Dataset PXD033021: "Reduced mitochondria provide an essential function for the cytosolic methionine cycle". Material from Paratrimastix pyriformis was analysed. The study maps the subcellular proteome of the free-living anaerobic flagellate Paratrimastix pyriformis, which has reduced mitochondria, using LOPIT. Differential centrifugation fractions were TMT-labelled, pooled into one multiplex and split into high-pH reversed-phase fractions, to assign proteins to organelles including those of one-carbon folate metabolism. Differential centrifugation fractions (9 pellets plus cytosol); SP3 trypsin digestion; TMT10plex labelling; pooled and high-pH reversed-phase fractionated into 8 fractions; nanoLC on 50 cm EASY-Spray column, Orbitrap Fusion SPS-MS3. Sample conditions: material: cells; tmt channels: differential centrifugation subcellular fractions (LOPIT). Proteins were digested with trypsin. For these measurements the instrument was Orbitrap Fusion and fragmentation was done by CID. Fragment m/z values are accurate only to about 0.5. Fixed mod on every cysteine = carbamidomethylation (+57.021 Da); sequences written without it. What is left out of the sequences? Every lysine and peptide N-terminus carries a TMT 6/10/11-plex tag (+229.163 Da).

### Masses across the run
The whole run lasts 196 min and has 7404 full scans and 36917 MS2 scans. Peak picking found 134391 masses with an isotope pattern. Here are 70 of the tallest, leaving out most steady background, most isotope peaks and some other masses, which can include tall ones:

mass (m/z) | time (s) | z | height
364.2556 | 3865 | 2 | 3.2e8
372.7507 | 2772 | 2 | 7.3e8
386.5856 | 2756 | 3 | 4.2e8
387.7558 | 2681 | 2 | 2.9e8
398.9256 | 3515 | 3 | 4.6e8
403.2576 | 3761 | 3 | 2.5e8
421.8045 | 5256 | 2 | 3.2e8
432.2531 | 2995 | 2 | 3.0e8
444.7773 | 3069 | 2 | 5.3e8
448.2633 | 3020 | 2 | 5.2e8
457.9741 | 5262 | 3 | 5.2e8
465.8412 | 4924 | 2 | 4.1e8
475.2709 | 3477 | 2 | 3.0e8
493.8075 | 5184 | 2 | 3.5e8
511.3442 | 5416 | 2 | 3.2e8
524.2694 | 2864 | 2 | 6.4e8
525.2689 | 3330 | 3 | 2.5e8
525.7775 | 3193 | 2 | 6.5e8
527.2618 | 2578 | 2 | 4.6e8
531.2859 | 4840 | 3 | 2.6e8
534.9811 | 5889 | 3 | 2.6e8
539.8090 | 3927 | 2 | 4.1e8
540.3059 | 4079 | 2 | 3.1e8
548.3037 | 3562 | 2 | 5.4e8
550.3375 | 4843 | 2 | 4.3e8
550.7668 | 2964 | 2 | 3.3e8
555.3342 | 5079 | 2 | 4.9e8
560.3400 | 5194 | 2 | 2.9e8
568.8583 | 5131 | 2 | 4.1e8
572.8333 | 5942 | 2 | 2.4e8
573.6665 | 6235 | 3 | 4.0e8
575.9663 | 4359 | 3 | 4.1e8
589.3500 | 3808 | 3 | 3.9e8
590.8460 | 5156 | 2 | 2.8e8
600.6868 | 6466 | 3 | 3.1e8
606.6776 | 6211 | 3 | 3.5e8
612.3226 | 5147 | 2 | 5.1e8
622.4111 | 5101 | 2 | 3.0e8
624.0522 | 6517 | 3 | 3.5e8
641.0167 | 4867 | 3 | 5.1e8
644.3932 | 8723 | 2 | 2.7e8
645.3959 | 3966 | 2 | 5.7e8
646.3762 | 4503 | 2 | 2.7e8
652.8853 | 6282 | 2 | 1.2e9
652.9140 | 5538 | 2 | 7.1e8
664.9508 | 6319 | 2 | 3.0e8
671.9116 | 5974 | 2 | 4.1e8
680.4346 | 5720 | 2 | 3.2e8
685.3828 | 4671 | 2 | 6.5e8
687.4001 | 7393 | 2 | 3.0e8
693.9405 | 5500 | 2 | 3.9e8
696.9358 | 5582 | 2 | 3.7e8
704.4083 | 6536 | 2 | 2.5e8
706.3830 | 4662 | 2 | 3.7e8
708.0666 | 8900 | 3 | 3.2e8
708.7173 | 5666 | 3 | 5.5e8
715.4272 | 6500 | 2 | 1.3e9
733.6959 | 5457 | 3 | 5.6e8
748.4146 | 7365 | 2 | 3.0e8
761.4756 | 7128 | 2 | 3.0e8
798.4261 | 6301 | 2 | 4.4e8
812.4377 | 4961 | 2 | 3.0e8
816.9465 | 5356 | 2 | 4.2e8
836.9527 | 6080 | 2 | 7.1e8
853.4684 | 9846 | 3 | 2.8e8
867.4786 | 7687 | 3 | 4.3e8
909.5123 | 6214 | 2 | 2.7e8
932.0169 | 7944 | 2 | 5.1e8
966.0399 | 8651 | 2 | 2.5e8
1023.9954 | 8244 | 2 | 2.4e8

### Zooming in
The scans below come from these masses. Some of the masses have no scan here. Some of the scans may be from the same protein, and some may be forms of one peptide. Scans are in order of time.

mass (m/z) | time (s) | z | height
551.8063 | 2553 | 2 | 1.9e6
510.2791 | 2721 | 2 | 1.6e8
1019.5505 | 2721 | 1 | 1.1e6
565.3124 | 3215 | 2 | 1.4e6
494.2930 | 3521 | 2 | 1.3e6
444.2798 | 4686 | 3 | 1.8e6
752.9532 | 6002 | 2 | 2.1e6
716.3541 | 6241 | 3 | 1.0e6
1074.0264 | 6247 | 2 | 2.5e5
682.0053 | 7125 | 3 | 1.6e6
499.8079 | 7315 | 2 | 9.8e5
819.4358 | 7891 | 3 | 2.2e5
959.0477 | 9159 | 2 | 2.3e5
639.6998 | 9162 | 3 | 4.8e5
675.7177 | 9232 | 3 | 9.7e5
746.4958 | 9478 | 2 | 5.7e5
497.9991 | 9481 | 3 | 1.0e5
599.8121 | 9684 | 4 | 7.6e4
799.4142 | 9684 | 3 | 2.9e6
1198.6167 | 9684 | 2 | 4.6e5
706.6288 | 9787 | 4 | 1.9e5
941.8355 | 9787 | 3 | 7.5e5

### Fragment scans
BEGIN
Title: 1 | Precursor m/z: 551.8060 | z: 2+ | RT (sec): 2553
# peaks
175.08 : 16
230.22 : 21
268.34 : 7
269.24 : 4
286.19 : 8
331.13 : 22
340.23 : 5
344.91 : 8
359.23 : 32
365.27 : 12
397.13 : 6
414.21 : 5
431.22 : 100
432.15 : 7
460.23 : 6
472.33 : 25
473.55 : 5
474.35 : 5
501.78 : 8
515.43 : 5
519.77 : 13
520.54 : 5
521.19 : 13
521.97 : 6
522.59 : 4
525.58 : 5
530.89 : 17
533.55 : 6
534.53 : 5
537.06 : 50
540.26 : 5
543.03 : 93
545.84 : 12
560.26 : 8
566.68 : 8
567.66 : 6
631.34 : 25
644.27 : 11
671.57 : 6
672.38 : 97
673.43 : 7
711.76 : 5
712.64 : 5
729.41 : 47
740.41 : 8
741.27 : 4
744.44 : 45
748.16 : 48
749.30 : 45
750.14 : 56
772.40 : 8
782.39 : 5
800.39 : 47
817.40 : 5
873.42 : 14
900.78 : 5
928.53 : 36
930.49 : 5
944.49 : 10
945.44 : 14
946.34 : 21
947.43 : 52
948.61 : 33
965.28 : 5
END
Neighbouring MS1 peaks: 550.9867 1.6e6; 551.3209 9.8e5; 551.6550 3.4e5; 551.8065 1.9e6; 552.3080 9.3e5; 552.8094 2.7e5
Peak annotations: 175.08 is y1+ | 431.22 is y4+ | 560.26 is y5+ | 631.34 is y6+ | 744.44 is y7+ | 359.23 is b1+ | 472.33 is b2+ | 672.38 is b4+ | 729.41 is b5+ | 800.39 is b6+ | 928.53 is b7+ | 286.19 is y2-NH3+ | 414.21 is y4-NH3+ | 782.39 is b6-H2O+ | 331.13 is a1+ | 515.43 is a3+ | 543.03 is prec-H2O++ | 432.15 is y4+ isotope | 673.43 is b4+ isotope
Suggested sequence: ELAEGAQR, 98%
From: Ubiquitin hydrolase (PAPYR_2143, A0ABQ8UTZ8)

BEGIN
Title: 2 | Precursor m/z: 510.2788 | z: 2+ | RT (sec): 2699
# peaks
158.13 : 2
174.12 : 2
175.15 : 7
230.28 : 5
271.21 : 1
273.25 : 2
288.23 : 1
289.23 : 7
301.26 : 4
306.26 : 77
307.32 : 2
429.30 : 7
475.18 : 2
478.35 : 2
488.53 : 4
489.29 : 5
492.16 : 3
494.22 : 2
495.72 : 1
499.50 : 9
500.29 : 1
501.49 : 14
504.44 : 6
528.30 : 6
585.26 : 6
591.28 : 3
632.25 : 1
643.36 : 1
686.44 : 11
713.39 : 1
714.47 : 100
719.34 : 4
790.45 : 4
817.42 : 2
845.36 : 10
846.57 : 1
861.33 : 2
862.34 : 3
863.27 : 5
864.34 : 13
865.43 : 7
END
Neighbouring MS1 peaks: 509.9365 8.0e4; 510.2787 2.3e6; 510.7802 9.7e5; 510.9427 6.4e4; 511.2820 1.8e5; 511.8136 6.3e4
Peak annotations: 175.15 is y1+ | 306.26 is y2+ | 492.16 is y4+ | 591.28 is y5+ | 719.34 is y6+ | 301.26 is b1+ | 429.30 is b2+ | 528.30 is b3+ | 585.26 is b4+ | 714.47 is b5+ | 845.36 is b6+ | 158.13 is y1-NH3+ | 289.23 is y2-NH3+ | 686.44 is a5+ | 501.49 is prec-H2O++
Suggested sequence: AQVGEMR, 99%
From: Ubiquitin hydrolase (PAPYR_2143, A0ABQ8UTZ8)

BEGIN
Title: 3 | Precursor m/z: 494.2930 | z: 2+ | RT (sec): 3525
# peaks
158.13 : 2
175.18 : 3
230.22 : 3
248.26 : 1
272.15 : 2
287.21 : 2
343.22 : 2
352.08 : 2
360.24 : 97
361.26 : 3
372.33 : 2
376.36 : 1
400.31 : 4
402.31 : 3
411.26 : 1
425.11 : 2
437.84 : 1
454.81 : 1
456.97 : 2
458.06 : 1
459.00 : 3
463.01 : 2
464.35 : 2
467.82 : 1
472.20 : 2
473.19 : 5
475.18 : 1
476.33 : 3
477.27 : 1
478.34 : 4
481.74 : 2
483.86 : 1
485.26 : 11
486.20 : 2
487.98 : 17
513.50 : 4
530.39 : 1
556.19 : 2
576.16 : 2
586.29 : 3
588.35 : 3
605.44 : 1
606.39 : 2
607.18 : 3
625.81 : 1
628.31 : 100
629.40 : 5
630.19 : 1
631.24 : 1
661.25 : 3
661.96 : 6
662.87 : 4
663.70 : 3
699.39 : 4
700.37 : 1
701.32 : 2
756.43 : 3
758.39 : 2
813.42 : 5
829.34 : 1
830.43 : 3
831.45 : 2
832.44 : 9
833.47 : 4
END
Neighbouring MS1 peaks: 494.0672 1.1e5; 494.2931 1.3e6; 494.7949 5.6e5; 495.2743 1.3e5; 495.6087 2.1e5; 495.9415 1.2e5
Peak annotations: 175.18 is y1+ | 360.24 is y3+ | 588.35 is y5+ | 400.31 is b2+ | 513.50 is b3+ | 699.39 is b5+ | 813.42 is b6+ | 372.33 is a2+ | 628.31 is b4+ or y6-NH3+ | 361.26 is y3+ isotope | 700.37 is b5+ isotope
Suggested sequence: IGLDANR, 85%
From: Kelch repeat-containing protein (PAPYR_11499, A0ABQ8U3N1)

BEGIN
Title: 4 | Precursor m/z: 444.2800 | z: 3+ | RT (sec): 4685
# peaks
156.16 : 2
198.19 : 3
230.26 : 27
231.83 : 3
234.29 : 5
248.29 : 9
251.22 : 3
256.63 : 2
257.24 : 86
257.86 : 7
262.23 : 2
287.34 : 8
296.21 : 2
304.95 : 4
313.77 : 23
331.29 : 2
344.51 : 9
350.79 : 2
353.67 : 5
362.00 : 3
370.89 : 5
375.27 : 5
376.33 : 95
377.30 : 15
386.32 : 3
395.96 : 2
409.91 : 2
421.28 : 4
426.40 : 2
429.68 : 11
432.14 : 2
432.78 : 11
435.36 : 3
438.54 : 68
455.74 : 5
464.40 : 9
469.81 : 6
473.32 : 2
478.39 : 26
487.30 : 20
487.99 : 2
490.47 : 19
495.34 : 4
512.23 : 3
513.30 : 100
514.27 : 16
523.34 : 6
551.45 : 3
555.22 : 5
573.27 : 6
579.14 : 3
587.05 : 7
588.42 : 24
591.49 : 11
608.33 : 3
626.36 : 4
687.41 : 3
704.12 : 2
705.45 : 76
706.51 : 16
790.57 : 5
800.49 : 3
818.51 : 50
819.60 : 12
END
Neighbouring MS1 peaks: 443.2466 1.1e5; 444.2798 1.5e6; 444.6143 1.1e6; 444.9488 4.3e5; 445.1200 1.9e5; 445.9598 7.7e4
Peak annotations: 376.33 is y1+ | 513.30 is y2+ | 257.24 is y2++ | 313.77 is y3++ | 370.89 is y4++ | 421.28 is y5++ | 490.47 is b2+ | 591.49 is b3+ | 705.45 is b4+ | 818.51 is b5+ | 495.34 is y2-H2O+ | 687.41 is b4-H2O+ | 344.51 is b4-H2O++ | 800.49 is b5-H2O+ | 438.54 is prec-H2O+++ | 514.27 is y2+ isotope | 706.51 is b4+ isotope | 819.60 is b5+ isotope
Suggested sequence: FITNIHK, 99%
From: Ubiquitin hydrolase (PAPYR_2143, A0ABQ8UTZ8)

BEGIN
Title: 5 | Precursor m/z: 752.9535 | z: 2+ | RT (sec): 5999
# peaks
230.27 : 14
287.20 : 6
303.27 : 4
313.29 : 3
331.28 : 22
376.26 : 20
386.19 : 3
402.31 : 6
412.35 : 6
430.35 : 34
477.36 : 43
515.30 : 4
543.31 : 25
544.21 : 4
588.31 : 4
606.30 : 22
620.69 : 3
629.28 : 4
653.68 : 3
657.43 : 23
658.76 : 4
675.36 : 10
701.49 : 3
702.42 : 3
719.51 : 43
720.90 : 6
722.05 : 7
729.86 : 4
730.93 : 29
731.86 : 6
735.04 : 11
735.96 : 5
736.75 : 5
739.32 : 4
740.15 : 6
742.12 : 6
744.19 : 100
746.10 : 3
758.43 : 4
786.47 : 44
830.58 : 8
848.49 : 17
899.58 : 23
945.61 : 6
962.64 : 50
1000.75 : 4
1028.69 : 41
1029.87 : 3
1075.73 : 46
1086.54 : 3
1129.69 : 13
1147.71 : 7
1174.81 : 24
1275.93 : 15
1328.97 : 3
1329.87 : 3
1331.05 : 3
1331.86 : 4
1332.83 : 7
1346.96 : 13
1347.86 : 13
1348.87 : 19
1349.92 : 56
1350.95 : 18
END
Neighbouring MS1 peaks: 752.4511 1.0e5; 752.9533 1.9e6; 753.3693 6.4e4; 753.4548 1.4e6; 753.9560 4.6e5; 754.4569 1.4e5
Peak annotations: 376.26 is y1+ | 477.36 is y2+ | 606.30 is y3+ | 719.51 is y4+ | 848.49 is y5+ | 962.64 is y6+ | 1075.73 is y7+ | 1174.81 is y8+ | 331.28 is b1+ | 430.35 is b2+ | 543.31 is b3+ | 657.43 is b4+ | 786.47 is b5+ | 899.58 is b6+ | 1028.69 is b7+ | 1129.69 is b8+ | 701.49 is y4-H2O+ | 830.58 is y5-H2O+ | 945.61 is y6-NH3+ | 412.35 is b2-H2O+ | 303.27 is a1+ | 402.31 is a2+ | 744.19 is prec-H2O++ | 544.21 is b3+ isotope | 1029.87 is b7+ isotope
Suggested sequence: TVLNELETK, 99%
From: Ubiquitin hydrolase (PAPYR_2143, A0ABQ8UTZ8)

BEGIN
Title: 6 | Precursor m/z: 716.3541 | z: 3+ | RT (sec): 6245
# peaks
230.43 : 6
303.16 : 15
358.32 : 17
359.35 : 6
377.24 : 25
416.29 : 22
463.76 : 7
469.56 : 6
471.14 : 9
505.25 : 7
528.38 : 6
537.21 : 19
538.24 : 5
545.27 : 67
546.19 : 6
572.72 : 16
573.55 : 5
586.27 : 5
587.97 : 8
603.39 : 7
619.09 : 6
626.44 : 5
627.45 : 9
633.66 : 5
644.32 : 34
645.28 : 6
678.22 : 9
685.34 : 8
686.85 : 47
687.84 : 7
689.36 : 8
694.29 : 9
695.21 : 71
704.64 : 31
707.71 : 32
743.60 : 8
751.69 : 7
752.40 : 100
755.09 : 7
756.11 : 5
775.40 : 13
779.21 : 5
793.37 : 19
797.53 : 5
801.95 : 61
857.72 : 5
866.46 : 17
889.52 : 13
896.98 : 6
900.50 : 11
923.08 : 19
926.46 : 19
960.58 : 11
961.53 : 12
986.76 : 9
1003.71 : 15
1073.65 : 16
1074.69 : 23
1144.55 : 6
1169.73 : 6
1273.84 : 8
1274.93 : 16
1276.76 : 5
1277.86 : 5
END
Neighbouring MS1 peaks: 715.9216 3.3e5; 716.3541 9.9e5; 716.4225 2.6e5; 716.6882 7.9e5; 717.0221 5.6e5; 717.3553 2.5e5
Peak annotations: 303.16 is y2+ | 416.29 is y3+ | 545.27 is y4+ | 644.32 is y5+ | 775.40 is y6+ | 889.52 is y7+ | 1074.69 is y9+ | 377.24 is b1+ | 797.53 is b5+ | 926.46 is b6+ | 1073.65 is b7+ | 1144.55 is b8+ | 572.72 is b8++ | 686.85 is b10++ | 752.40 is b11++ | 801.95 is b12++ | 866.46 is b13++ | 923.08 is b14++ | 528.38 is y4-NH3+ | 626.44 is y5-H2O+ | 627.45 is y5-NH3+ | 743.60 is b11-H2O++ | 793.37 is b12-H2O++ or b12-NH3++ | 546.19 is y4+ isotope | 645.28 is y5+ isotope
Suggested sequence: M[Oxidation]PPPEEFANNMVEIQR, 99%
From: E3 ubiquitin-protein ligase HERC2 (PAPYR_6903, A0ABQ8UH86)

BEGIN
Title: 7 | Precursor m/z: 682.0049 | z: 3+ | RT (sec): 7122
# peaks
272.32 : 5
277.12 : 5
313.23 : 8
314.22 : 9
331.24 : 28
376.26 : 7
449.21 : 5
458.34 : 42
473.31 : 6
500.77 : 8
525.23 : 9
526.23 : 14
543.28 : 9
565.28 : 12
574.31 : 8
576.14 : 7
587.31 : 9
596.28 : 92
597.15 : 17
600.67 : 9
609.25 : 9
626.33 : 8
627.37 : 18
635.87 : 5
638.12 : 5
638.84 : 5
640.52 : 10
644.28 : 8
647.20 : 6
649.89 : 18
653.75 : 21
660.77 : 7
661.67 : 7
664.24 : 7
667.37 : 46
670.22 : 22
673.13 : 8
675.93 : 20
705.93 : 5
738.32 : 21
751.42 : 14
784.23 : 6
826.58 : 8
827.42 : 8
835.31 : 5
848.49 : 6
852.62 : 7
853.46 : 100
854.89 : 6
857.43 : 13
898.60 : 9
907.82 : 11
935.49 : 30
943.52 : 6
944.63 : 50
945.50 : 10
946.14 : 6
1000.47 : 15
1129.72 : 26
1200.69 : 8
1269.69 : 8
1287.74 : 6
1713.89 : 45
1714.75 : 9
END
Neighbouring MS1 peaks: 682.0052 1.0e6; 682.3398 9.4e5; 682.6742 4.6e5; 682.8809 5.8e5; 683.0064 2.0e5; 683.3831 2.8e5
Peak annotations: 543.28 is y4+ | 272.32 is y4++ | 458.34 is y8++ | 596.28 is y10++ | 653.75 is y11++ | 784.23 is y13++ | 609.25 is b3+ | 738.32 is b4+ | 853.46 is b5+ | 1000.47 is b6+ | 500.77 is b6++ | 565.28 is b7++ | 1200.69 is b8+ | 600.67 is b8++ | 1287.74 is b9+ | 751.42 is b11++ | 935.49 is b14++ | 313.23 is y2-H2O+ | 314.22 is y2-NH3+ | 525.23 is y4-H2O+ | 526.23 is y4-NH3+ | 626.33 is y5-H2O+ | 627.37 is y5-NH3+ | 826.58 is y7-H2O+ | 898.60 is y8-NH3+ | 449.21 is y8-H2O++ | 587.31 is y10-H2O++ | 1269.69 is b9-H2O+ | 331.24 is y2+ or b1+ | 644.28 is b9++ or y5+ | 857.43 is y14++ or b13++ | 1713.89 is y14+ or b13+
Suggested sequence: TFMEDFEASLTPDRR, 99%
From: Ubiquitin hydrolase (PAPYR_2143, A0ABQ8UTZ8)

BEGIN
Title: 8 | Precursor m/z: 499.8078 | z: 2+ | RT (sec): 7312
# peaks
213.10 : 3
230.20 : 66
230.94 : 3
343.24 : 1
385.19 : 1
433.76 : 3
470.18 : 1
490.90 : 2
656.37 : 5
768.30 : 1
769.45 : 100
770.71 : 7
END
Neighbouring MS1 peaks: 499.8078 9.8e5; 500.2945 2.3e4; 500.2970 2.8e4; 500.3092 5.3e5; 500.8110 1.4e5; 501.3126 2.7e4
Peak annotations: no ion series assigned
Suggested sequence: no reliable match

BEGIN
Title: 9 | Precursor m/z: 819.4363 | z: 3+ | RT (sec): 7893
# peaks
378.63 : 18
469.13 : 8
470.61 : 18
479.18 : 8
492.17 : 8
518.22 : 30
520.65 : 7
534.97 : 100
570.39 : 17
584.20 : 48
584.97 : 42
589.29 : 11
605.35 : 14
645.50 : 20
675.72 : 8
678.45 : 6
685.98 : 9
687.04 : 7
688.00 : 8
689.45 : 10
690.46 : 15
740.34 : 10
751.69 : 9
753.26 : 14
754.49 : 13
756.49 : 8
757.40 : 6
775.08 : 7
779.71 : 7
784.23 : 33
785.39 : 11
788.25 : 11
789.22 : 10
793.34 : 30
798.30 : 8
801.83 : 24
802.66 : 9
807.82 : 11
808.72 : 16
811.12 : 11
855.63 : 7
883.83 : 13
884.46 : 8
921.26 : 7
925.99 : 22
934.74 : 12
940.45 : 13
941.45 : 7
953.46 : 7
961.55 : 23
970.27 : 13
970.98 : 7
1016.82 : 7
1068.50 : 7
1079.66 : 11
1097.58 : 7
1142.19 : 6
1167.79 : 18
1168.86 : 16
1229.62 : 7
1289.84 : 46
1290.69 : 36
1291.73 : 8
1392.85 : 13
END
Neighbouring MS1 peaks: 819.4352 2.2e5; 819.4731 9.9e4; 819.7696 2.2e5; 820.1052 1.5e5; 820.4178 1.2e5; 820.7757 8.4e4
Peak annotations: 518.22 is y4+ | 589.29 is y5+ | 690.46 is y6+ | 1079.66 is y9+ | 1289.84 is y11+ | 645.50 is y11++ | 756.49 is b4+ | 940.45 is b6+ | 1068.50 is b7+ | 534.97 is b7++ | 1167.79 is b8+ | 584.20 is b8++ | 689.45 is b10++ | 884.46 is b13++ | 934.74 is b14++ | 970.27 is b15++ | 685.98 is y12-H2O++ | 941.45 is b6+ isotope | 1168.86 is b8+ isotope | 1290.69 is y11+ isotope
Suggested sequence: LFEHIAQVPLEEMTAPM[Oxidation]VR, 90%
From: Ubiquitin hydrolase (PAPYR_2143, A0ABQ8UTZ8)

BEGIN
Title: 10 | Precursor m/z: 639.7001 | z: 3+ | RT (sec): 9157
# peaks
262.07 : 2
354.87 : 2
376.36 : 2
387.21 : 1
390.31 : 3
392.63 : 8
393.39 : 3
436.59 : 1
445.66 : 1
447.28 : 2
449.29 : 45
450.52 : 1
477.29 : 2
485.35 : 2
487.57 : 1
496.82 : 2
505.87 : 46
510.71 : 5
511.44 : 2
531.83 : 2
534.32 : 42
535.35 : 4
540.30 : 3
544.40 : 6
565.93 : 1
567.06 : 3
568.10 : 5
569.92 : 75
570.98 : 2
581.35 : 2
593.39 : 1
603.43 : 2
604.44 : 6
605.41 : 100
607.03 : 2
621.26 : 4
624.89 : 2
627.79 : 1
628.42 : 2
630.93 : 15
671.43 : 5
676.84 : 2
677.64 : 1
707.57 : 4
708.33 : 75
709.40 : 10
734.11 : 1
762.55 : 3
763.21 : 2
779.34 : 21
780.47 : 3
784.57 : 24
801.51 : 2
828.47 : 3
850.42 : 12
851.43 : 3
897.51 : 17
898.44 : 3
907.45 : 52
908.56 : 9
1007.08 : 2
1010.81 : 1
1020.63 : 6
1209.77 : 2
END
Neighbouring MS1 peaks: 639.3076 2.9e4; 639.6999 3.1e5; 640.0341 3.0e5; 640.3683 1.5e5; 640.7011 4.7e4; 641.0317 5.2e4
Peak annotations: 540.30 is y4+ | 708.33 is y6+ | 354.87 is y6++ | 779.34 is y7+ | 390.31 is y7++ | 850.42 is y8+ | 907.45 is y9+ | 1020.63 is y10+ | 510.71 is y10++ | 671.43 is b5+ | 784.57 is b6+ | 392.63 is b6++ | 897.51 is b7+ | 449.29 is b7++ | 505.87 is b8++ | 534.32 is b9++ | 569.92 is b10++ | 1209.77 is b11+ | 605.41 is b11++ | 828.47 is b15++ | 709.40 is y6+ isotope | 780.47 is y7+ isotope | 851.43 is y8+ isotope | 898.44 is b7+ isotope | 908.56 is y9+ isotope
Suggested sequence: GVVEGIILGAAPAFMSR, 99%
From: Uncharacterized protein (PAPYR_3806, A0ABQ8URV3)

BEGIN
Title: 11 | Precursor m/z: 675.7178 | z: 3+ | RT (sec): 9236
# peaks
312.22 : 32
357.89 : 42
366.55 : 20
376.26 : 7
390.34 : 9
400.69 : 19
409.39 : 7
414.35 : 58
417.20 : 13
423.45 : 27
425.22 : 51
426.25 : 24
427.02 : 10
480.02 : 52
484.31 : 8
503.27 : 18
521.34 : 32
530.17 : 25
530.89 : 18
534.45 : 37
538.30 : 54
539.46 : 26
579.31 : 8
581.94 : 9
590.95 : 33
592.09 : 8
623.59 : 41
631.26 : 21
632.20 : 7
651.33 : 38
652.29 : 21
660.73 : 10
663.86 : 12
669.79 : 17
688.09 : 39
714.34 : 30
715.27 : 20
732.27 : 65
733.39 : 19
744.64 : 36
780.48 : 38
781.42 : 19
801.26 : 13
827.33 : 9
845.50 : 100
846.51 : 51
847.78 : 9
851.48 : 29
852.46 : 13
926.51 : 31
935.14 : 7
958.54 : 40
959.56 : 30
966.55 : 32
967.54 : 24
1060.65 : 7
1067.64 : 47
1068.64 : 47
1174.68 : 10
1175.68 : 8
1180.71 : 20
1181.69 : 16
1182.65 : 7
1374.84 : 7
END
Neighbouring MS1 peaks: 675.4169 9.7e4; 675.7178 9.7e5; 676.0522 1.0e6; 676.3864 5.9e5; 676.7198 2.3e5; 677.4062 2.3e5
Peak annotations: 312.22 is y2+ | 425.22 is y3+ | 538.30 is y4+ | 651.33 is y5+ | 780.48 is y6+ | 851.48 is y7+ | 966.55 is y8+ | 1067.64 is y9+ | 534.45 is y9++ | 1180.71 is y10+ | 590.95 is y10++ | 503.27 is b2+ | 631.26 is b3+ | 732.27 is b4+ | 845.50 is b5+ | 423.45 is b5++ | 958.54 is b6+ | 530.17 is b7++ | 1174.68 is b8+ | 623.59 is b9++ | 1374.84 is b10+ | 688.09 is b10++ | 744.64 is b11++ | 801.26 is b12++ | 926.51 is b14++ | 417.20 is y7-H2O++ | 581.94 is y10-H2O++ | 714.34 is b4-H2O+ | 521.34 is b7-H2O++ or y4-NH3+ | 669.79 is prec-H2O+++ | 539.46 is y4+ isotope | 632.20 is b3+ isotope | 652.29 is y5+ isotope | 733.39 is b4+ isotope | 781.42 is y6+ isotope | 846.51 is b5+ isotope | 852.46 is y7+ isotope | 959.56 is b6+ isotope | 967.54 is y8+ isotope | 1175.68 is b8+ isotope | 1181.69 is y10+ isotope
Suggested sequence: CIQTIITDAELILHR, 99%
From: Ubiquitin hydrolase (PAPYR_2143, A0ABQ8UTZ8)

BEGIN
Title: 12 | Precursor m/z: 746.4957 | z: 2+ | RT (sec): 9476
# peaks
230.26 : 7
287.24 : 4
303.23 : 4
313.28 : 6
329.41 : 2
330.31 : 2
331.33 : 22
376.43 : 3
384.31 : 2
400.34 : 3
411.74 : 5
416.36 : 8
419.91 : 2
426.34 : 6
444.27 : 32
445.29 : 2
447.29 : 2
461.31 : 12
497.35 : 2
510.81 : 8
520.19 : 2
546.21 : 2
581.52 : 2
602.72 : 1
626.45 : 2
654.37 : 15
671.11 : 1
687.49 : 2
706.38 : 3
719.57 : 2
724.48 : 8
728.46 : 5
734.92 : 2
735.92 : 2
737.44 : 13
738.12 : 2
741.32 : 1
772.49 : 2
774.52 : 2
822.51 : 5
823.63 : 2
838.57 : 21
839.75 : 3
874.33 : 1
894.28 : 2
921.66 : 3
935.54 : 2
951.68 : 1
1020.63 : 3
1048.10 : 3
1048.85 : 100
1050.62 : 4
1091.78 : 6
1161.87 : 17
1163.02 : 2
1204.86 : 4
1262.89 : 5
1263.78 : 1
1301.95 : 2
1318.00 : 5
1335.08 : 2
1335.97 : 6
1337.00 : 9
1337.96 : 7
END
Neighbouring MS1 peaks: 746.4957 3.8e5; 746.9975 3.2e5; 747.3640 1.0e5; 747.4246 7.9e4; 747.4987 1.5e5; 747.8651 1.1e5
Peak annotations: 838.57 is y8+ | 1048.85 is y10+ | 1161.87 is y11+ | 581.52 is y11++ | 331.33 is b1+ | 444.27 is b2+ | 654.37 is b4+ | 822.51 is b6+ | 921.66 is b7+ | 1020.63 is b8+ | 1091.78 is b9+ | 1204.86 is b10+ | 1318.00 is b11+ | 724.48 is y7-NH3+ | 426.34 is b2-H2O+ | 303.23 is a1+ | 416.36 is a2+ | 737.44 is prec-H2O++ | 445.29 is b2+ isotope | 823.63 is b6+ isotope | 839.75 is y8+ isotope | 1163.02 is y11+ isotope
Suggested sequence: TLPLPAVVALLR, 99%
From: Uncharacterized protein (PAPYR_3806, A0ABQ8URV3)

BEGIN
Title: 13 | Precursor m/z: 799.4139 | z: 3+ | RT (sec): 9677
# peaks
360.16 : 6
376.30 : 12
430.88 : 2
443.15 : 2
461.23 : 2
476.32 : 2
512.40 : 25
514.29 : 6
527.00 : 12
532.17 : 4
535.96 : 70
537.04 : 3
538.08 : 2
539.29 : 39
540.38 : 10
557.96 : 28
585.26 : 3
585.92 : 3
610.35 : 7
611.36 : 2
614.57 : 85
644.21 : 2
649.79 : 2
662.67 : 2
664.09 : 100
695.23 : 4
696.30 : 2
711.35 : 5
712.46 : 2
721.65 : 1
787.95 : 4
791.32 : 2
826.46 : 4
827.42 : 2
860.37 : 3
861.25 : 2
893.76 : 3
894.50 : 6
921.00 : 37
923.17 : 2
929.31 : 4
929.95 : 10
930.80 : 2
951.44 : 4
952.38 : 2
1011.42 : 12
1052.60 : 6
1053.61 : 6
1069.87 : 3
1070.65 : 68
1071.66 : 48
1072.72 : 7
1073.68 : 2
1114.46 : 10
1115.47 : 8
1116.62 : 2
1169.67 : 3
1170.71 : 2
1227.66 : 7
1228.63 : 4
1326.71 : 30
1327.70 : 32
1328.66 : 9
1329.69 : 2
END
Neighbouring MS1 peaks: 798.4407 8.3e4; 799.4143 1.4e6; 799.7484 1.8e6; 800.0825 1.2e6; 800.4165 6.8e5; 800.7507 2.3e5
Peak annotations: 376.30 is y1+ | 539.29 is y2+ | 610.35 is y3+ | 711.35 is y4+ | 826.46 is y5+ | 1070.65 is y7+ | 535.96 is y7++ | 1169.67 is y8+ | 585.26 is y8++ | 791.32 is b5+ | 951.44 is b6+ | 1114.46 is b7+ | 557.96 is b7++ | 1227.66 is b8+ | 614.57 is b8++ | 1326.71 is b9+ | 664.09 is b9++ | 929.95 is b14++ | 1011.42 is b15++ | 1052.60 is y7-H2O+ | 527.00 is y7-H2O++ | 512.40 is b3-NH3+ | 540.38 is y2+ isotope | 611.36 is y3+ isotope | 827.42 is y5+ isotope | 952.38 is b6+ isotope | 1071.66 is y7+ isotope | 1115.47 is b7+ isotope | 1170.71 is y8+ isotope | 1228.63 is b8+ isotope
Suggested sequence: DIADFCYLVPFDTAYK, 99%
From: Ubiquitin hydrolase (PAPYR_2143, A0ABQ8UTZ8)

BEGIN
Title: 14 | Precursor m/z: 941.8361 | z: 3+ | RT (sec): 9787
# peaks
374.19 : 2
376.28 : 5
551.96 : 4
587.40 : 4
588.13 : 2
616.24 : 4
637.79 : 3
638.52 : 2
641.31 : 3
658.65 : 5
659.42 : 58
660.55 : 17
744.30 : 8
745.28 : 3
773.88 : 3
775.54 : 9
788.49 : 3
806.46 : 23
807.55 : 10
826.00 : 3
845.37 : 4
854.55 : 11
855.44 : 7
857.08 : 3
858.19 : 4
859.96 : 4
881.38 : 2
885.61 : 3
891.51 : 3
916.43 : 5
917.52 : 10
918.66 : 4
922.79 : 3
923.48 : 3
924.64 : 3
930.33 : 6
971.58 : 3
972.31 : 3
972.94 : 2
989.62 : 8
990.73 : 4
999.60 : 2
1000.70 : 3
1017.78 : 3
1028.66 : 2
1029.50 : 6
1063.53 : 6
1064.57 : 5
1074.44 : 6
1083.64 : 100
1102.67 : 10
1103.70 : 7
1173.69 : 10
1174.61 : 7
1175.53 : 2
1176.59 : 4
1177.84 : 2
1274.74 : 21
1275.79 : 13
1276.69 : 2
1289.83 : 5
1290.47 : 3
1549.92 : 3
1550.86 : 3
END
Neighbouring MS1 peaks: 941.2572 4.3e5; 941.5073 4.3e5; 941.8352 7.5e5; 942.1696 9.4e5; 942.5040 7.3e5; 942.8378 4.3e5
Peak annotations: 376.28 is y1+ | 659.42 is y4+ | 806.46 is y5+ | 1063.53 is y7+ | 1549.92 is y11+ | 775.54 is y11++ | 826.00 is y12++ | 989.62 is b7+ | 1102.67 is b8+ | 1173.69 is b9+ | 1274.74 is b10+ | 788.49 is y5-H2O+ | 917.52 is y6-NH3+ | 971.58 is b7-H2O+ | 660.55 is y4+ isotope | 807.55 is y5+ isotope | 918.66 is y6-NH3+ isotope | 990.73 is b7+ isotope | 1064.57 is y7+ isotope | 1103.70 is b8+ isotope | 1174.61 is b9+ isotope | 1275.79 is b10+ isotope | 1550.86 is y11+ isotope
Suggested sequence: IVDEATMIATPEFLEQFPADK, 99%
From: Ubiquitin hydrolase (PAPYR_2143, A0ABQ8UTZ8)

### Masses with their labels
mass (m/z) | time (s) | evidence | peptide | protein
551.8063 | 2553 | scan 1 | ELAEGAQR | Ubiquitin hydrolase (A0ABQ8UTZ8)
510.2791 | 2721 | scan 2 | AQVGEMR | Ubiquitin hydrolase (A0ABQ8UTZ8)
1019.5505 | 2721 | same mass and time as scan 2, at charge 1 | AQVGEMR | Ubiquitin hydrolase (A0ABQ8UTZ8)
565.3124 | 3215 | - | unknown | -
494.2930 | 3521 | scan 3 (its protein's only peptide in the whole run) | IGLDANR | Kelch repeat-containing protein (A0ABQ8U3N1) (rests on one peptide)
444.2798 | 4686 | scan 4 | FITNIHK | Ubiquitin hydrolase (A0ABQ8UTZ8)
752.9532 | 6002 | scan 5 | TVLNELETK | Ubiquitin hydrolase (A0ABQ8UTZ8)
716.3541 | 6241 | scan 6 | M[Oxidation]PPPEEFANNMVEIQR | E3 ubiquitin-protein ligase HERC2 (A0ABQ8UH86)
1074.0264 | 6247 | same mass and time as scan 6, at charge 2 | M[Oxidation]PPPEEFANNMVEIQR | E3 ubiquitin-protein ligase HERC2 (A0ABQ8UH86)
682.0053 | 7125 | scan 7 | TFMEDFEASLTPDRR | Ubiquitin hydrolase (A0ABQ8UTZ8)
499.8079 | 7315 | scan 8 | unknown | -
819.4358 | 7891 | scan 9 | LFEHIAQVPLEEMTAPM[Oxidation]VR | Ubiquitin hydrolase (A0ABQ8UTZ8)
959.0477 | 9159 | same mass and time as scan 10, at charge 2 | GVVEGIILGAAPAFMSR | Uncharacterized protein (A0ABQ8URV3)
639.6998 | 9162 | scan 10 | GVVEGIILGAAPAFMSR | Uncharacterized protein (A0ABQ8URV3)
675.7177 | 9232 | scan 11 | CIQTIITDAELILHR | Ubiquitin hydrolase (A0ABQ8UTZ8)
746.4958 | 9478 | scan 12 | TLPLPAVVALLR | Uncharacterized protein (A0ABQ8URV3)
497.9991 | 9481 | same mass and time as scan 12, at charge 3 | TLPLPAVVALLR | Uncharacterized protein (A0ABQ8URV3)
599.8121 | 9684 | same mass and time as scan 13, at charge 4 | DIADFCYLVPFDTAYK | Ubiquitin hydrolase (A0ABQ8UTZ8)
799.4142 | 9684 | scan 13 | DIADFCYLVPFDTAYK | Ubiquitin hydrolase (A0ABQ8UTZ8)
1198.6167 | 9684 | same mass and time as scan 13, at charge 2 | DIADFCYLVPFDTAYK | Ubiquitin hydrolase (A0ABQ8UTZ8)
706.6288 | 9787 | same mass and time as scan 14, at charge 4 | IVDEATMIATPEFLEQFPADK | Ubiquitin hydrolase (A0ABQ8UTZ8)
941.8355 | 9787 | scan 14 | IVDEATMIATPEFLEQFPADK | Ubiquitin hydrolase (A0ABQ8UTZ8)

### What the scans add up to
- Scans 1, 2, 4, 5, 7, 9, 11, 13 and 14: 9 peptides of Ubiquitin hydrolase (PAPYR_2143, A0ABQ8UTZ8). These scans cover residues 31-51, 62-68, 250-264, 302-317, 417-435, 578-586, 798-804, 814-821 and 848-862 of its 1074 residues.
- Scans 10 and 12: 2 peptides of Uncharacterized protein (PAPYR_3806, A0ABQ8URV3). These scans cover residues 172-188 and 263-274 of its 421 residues.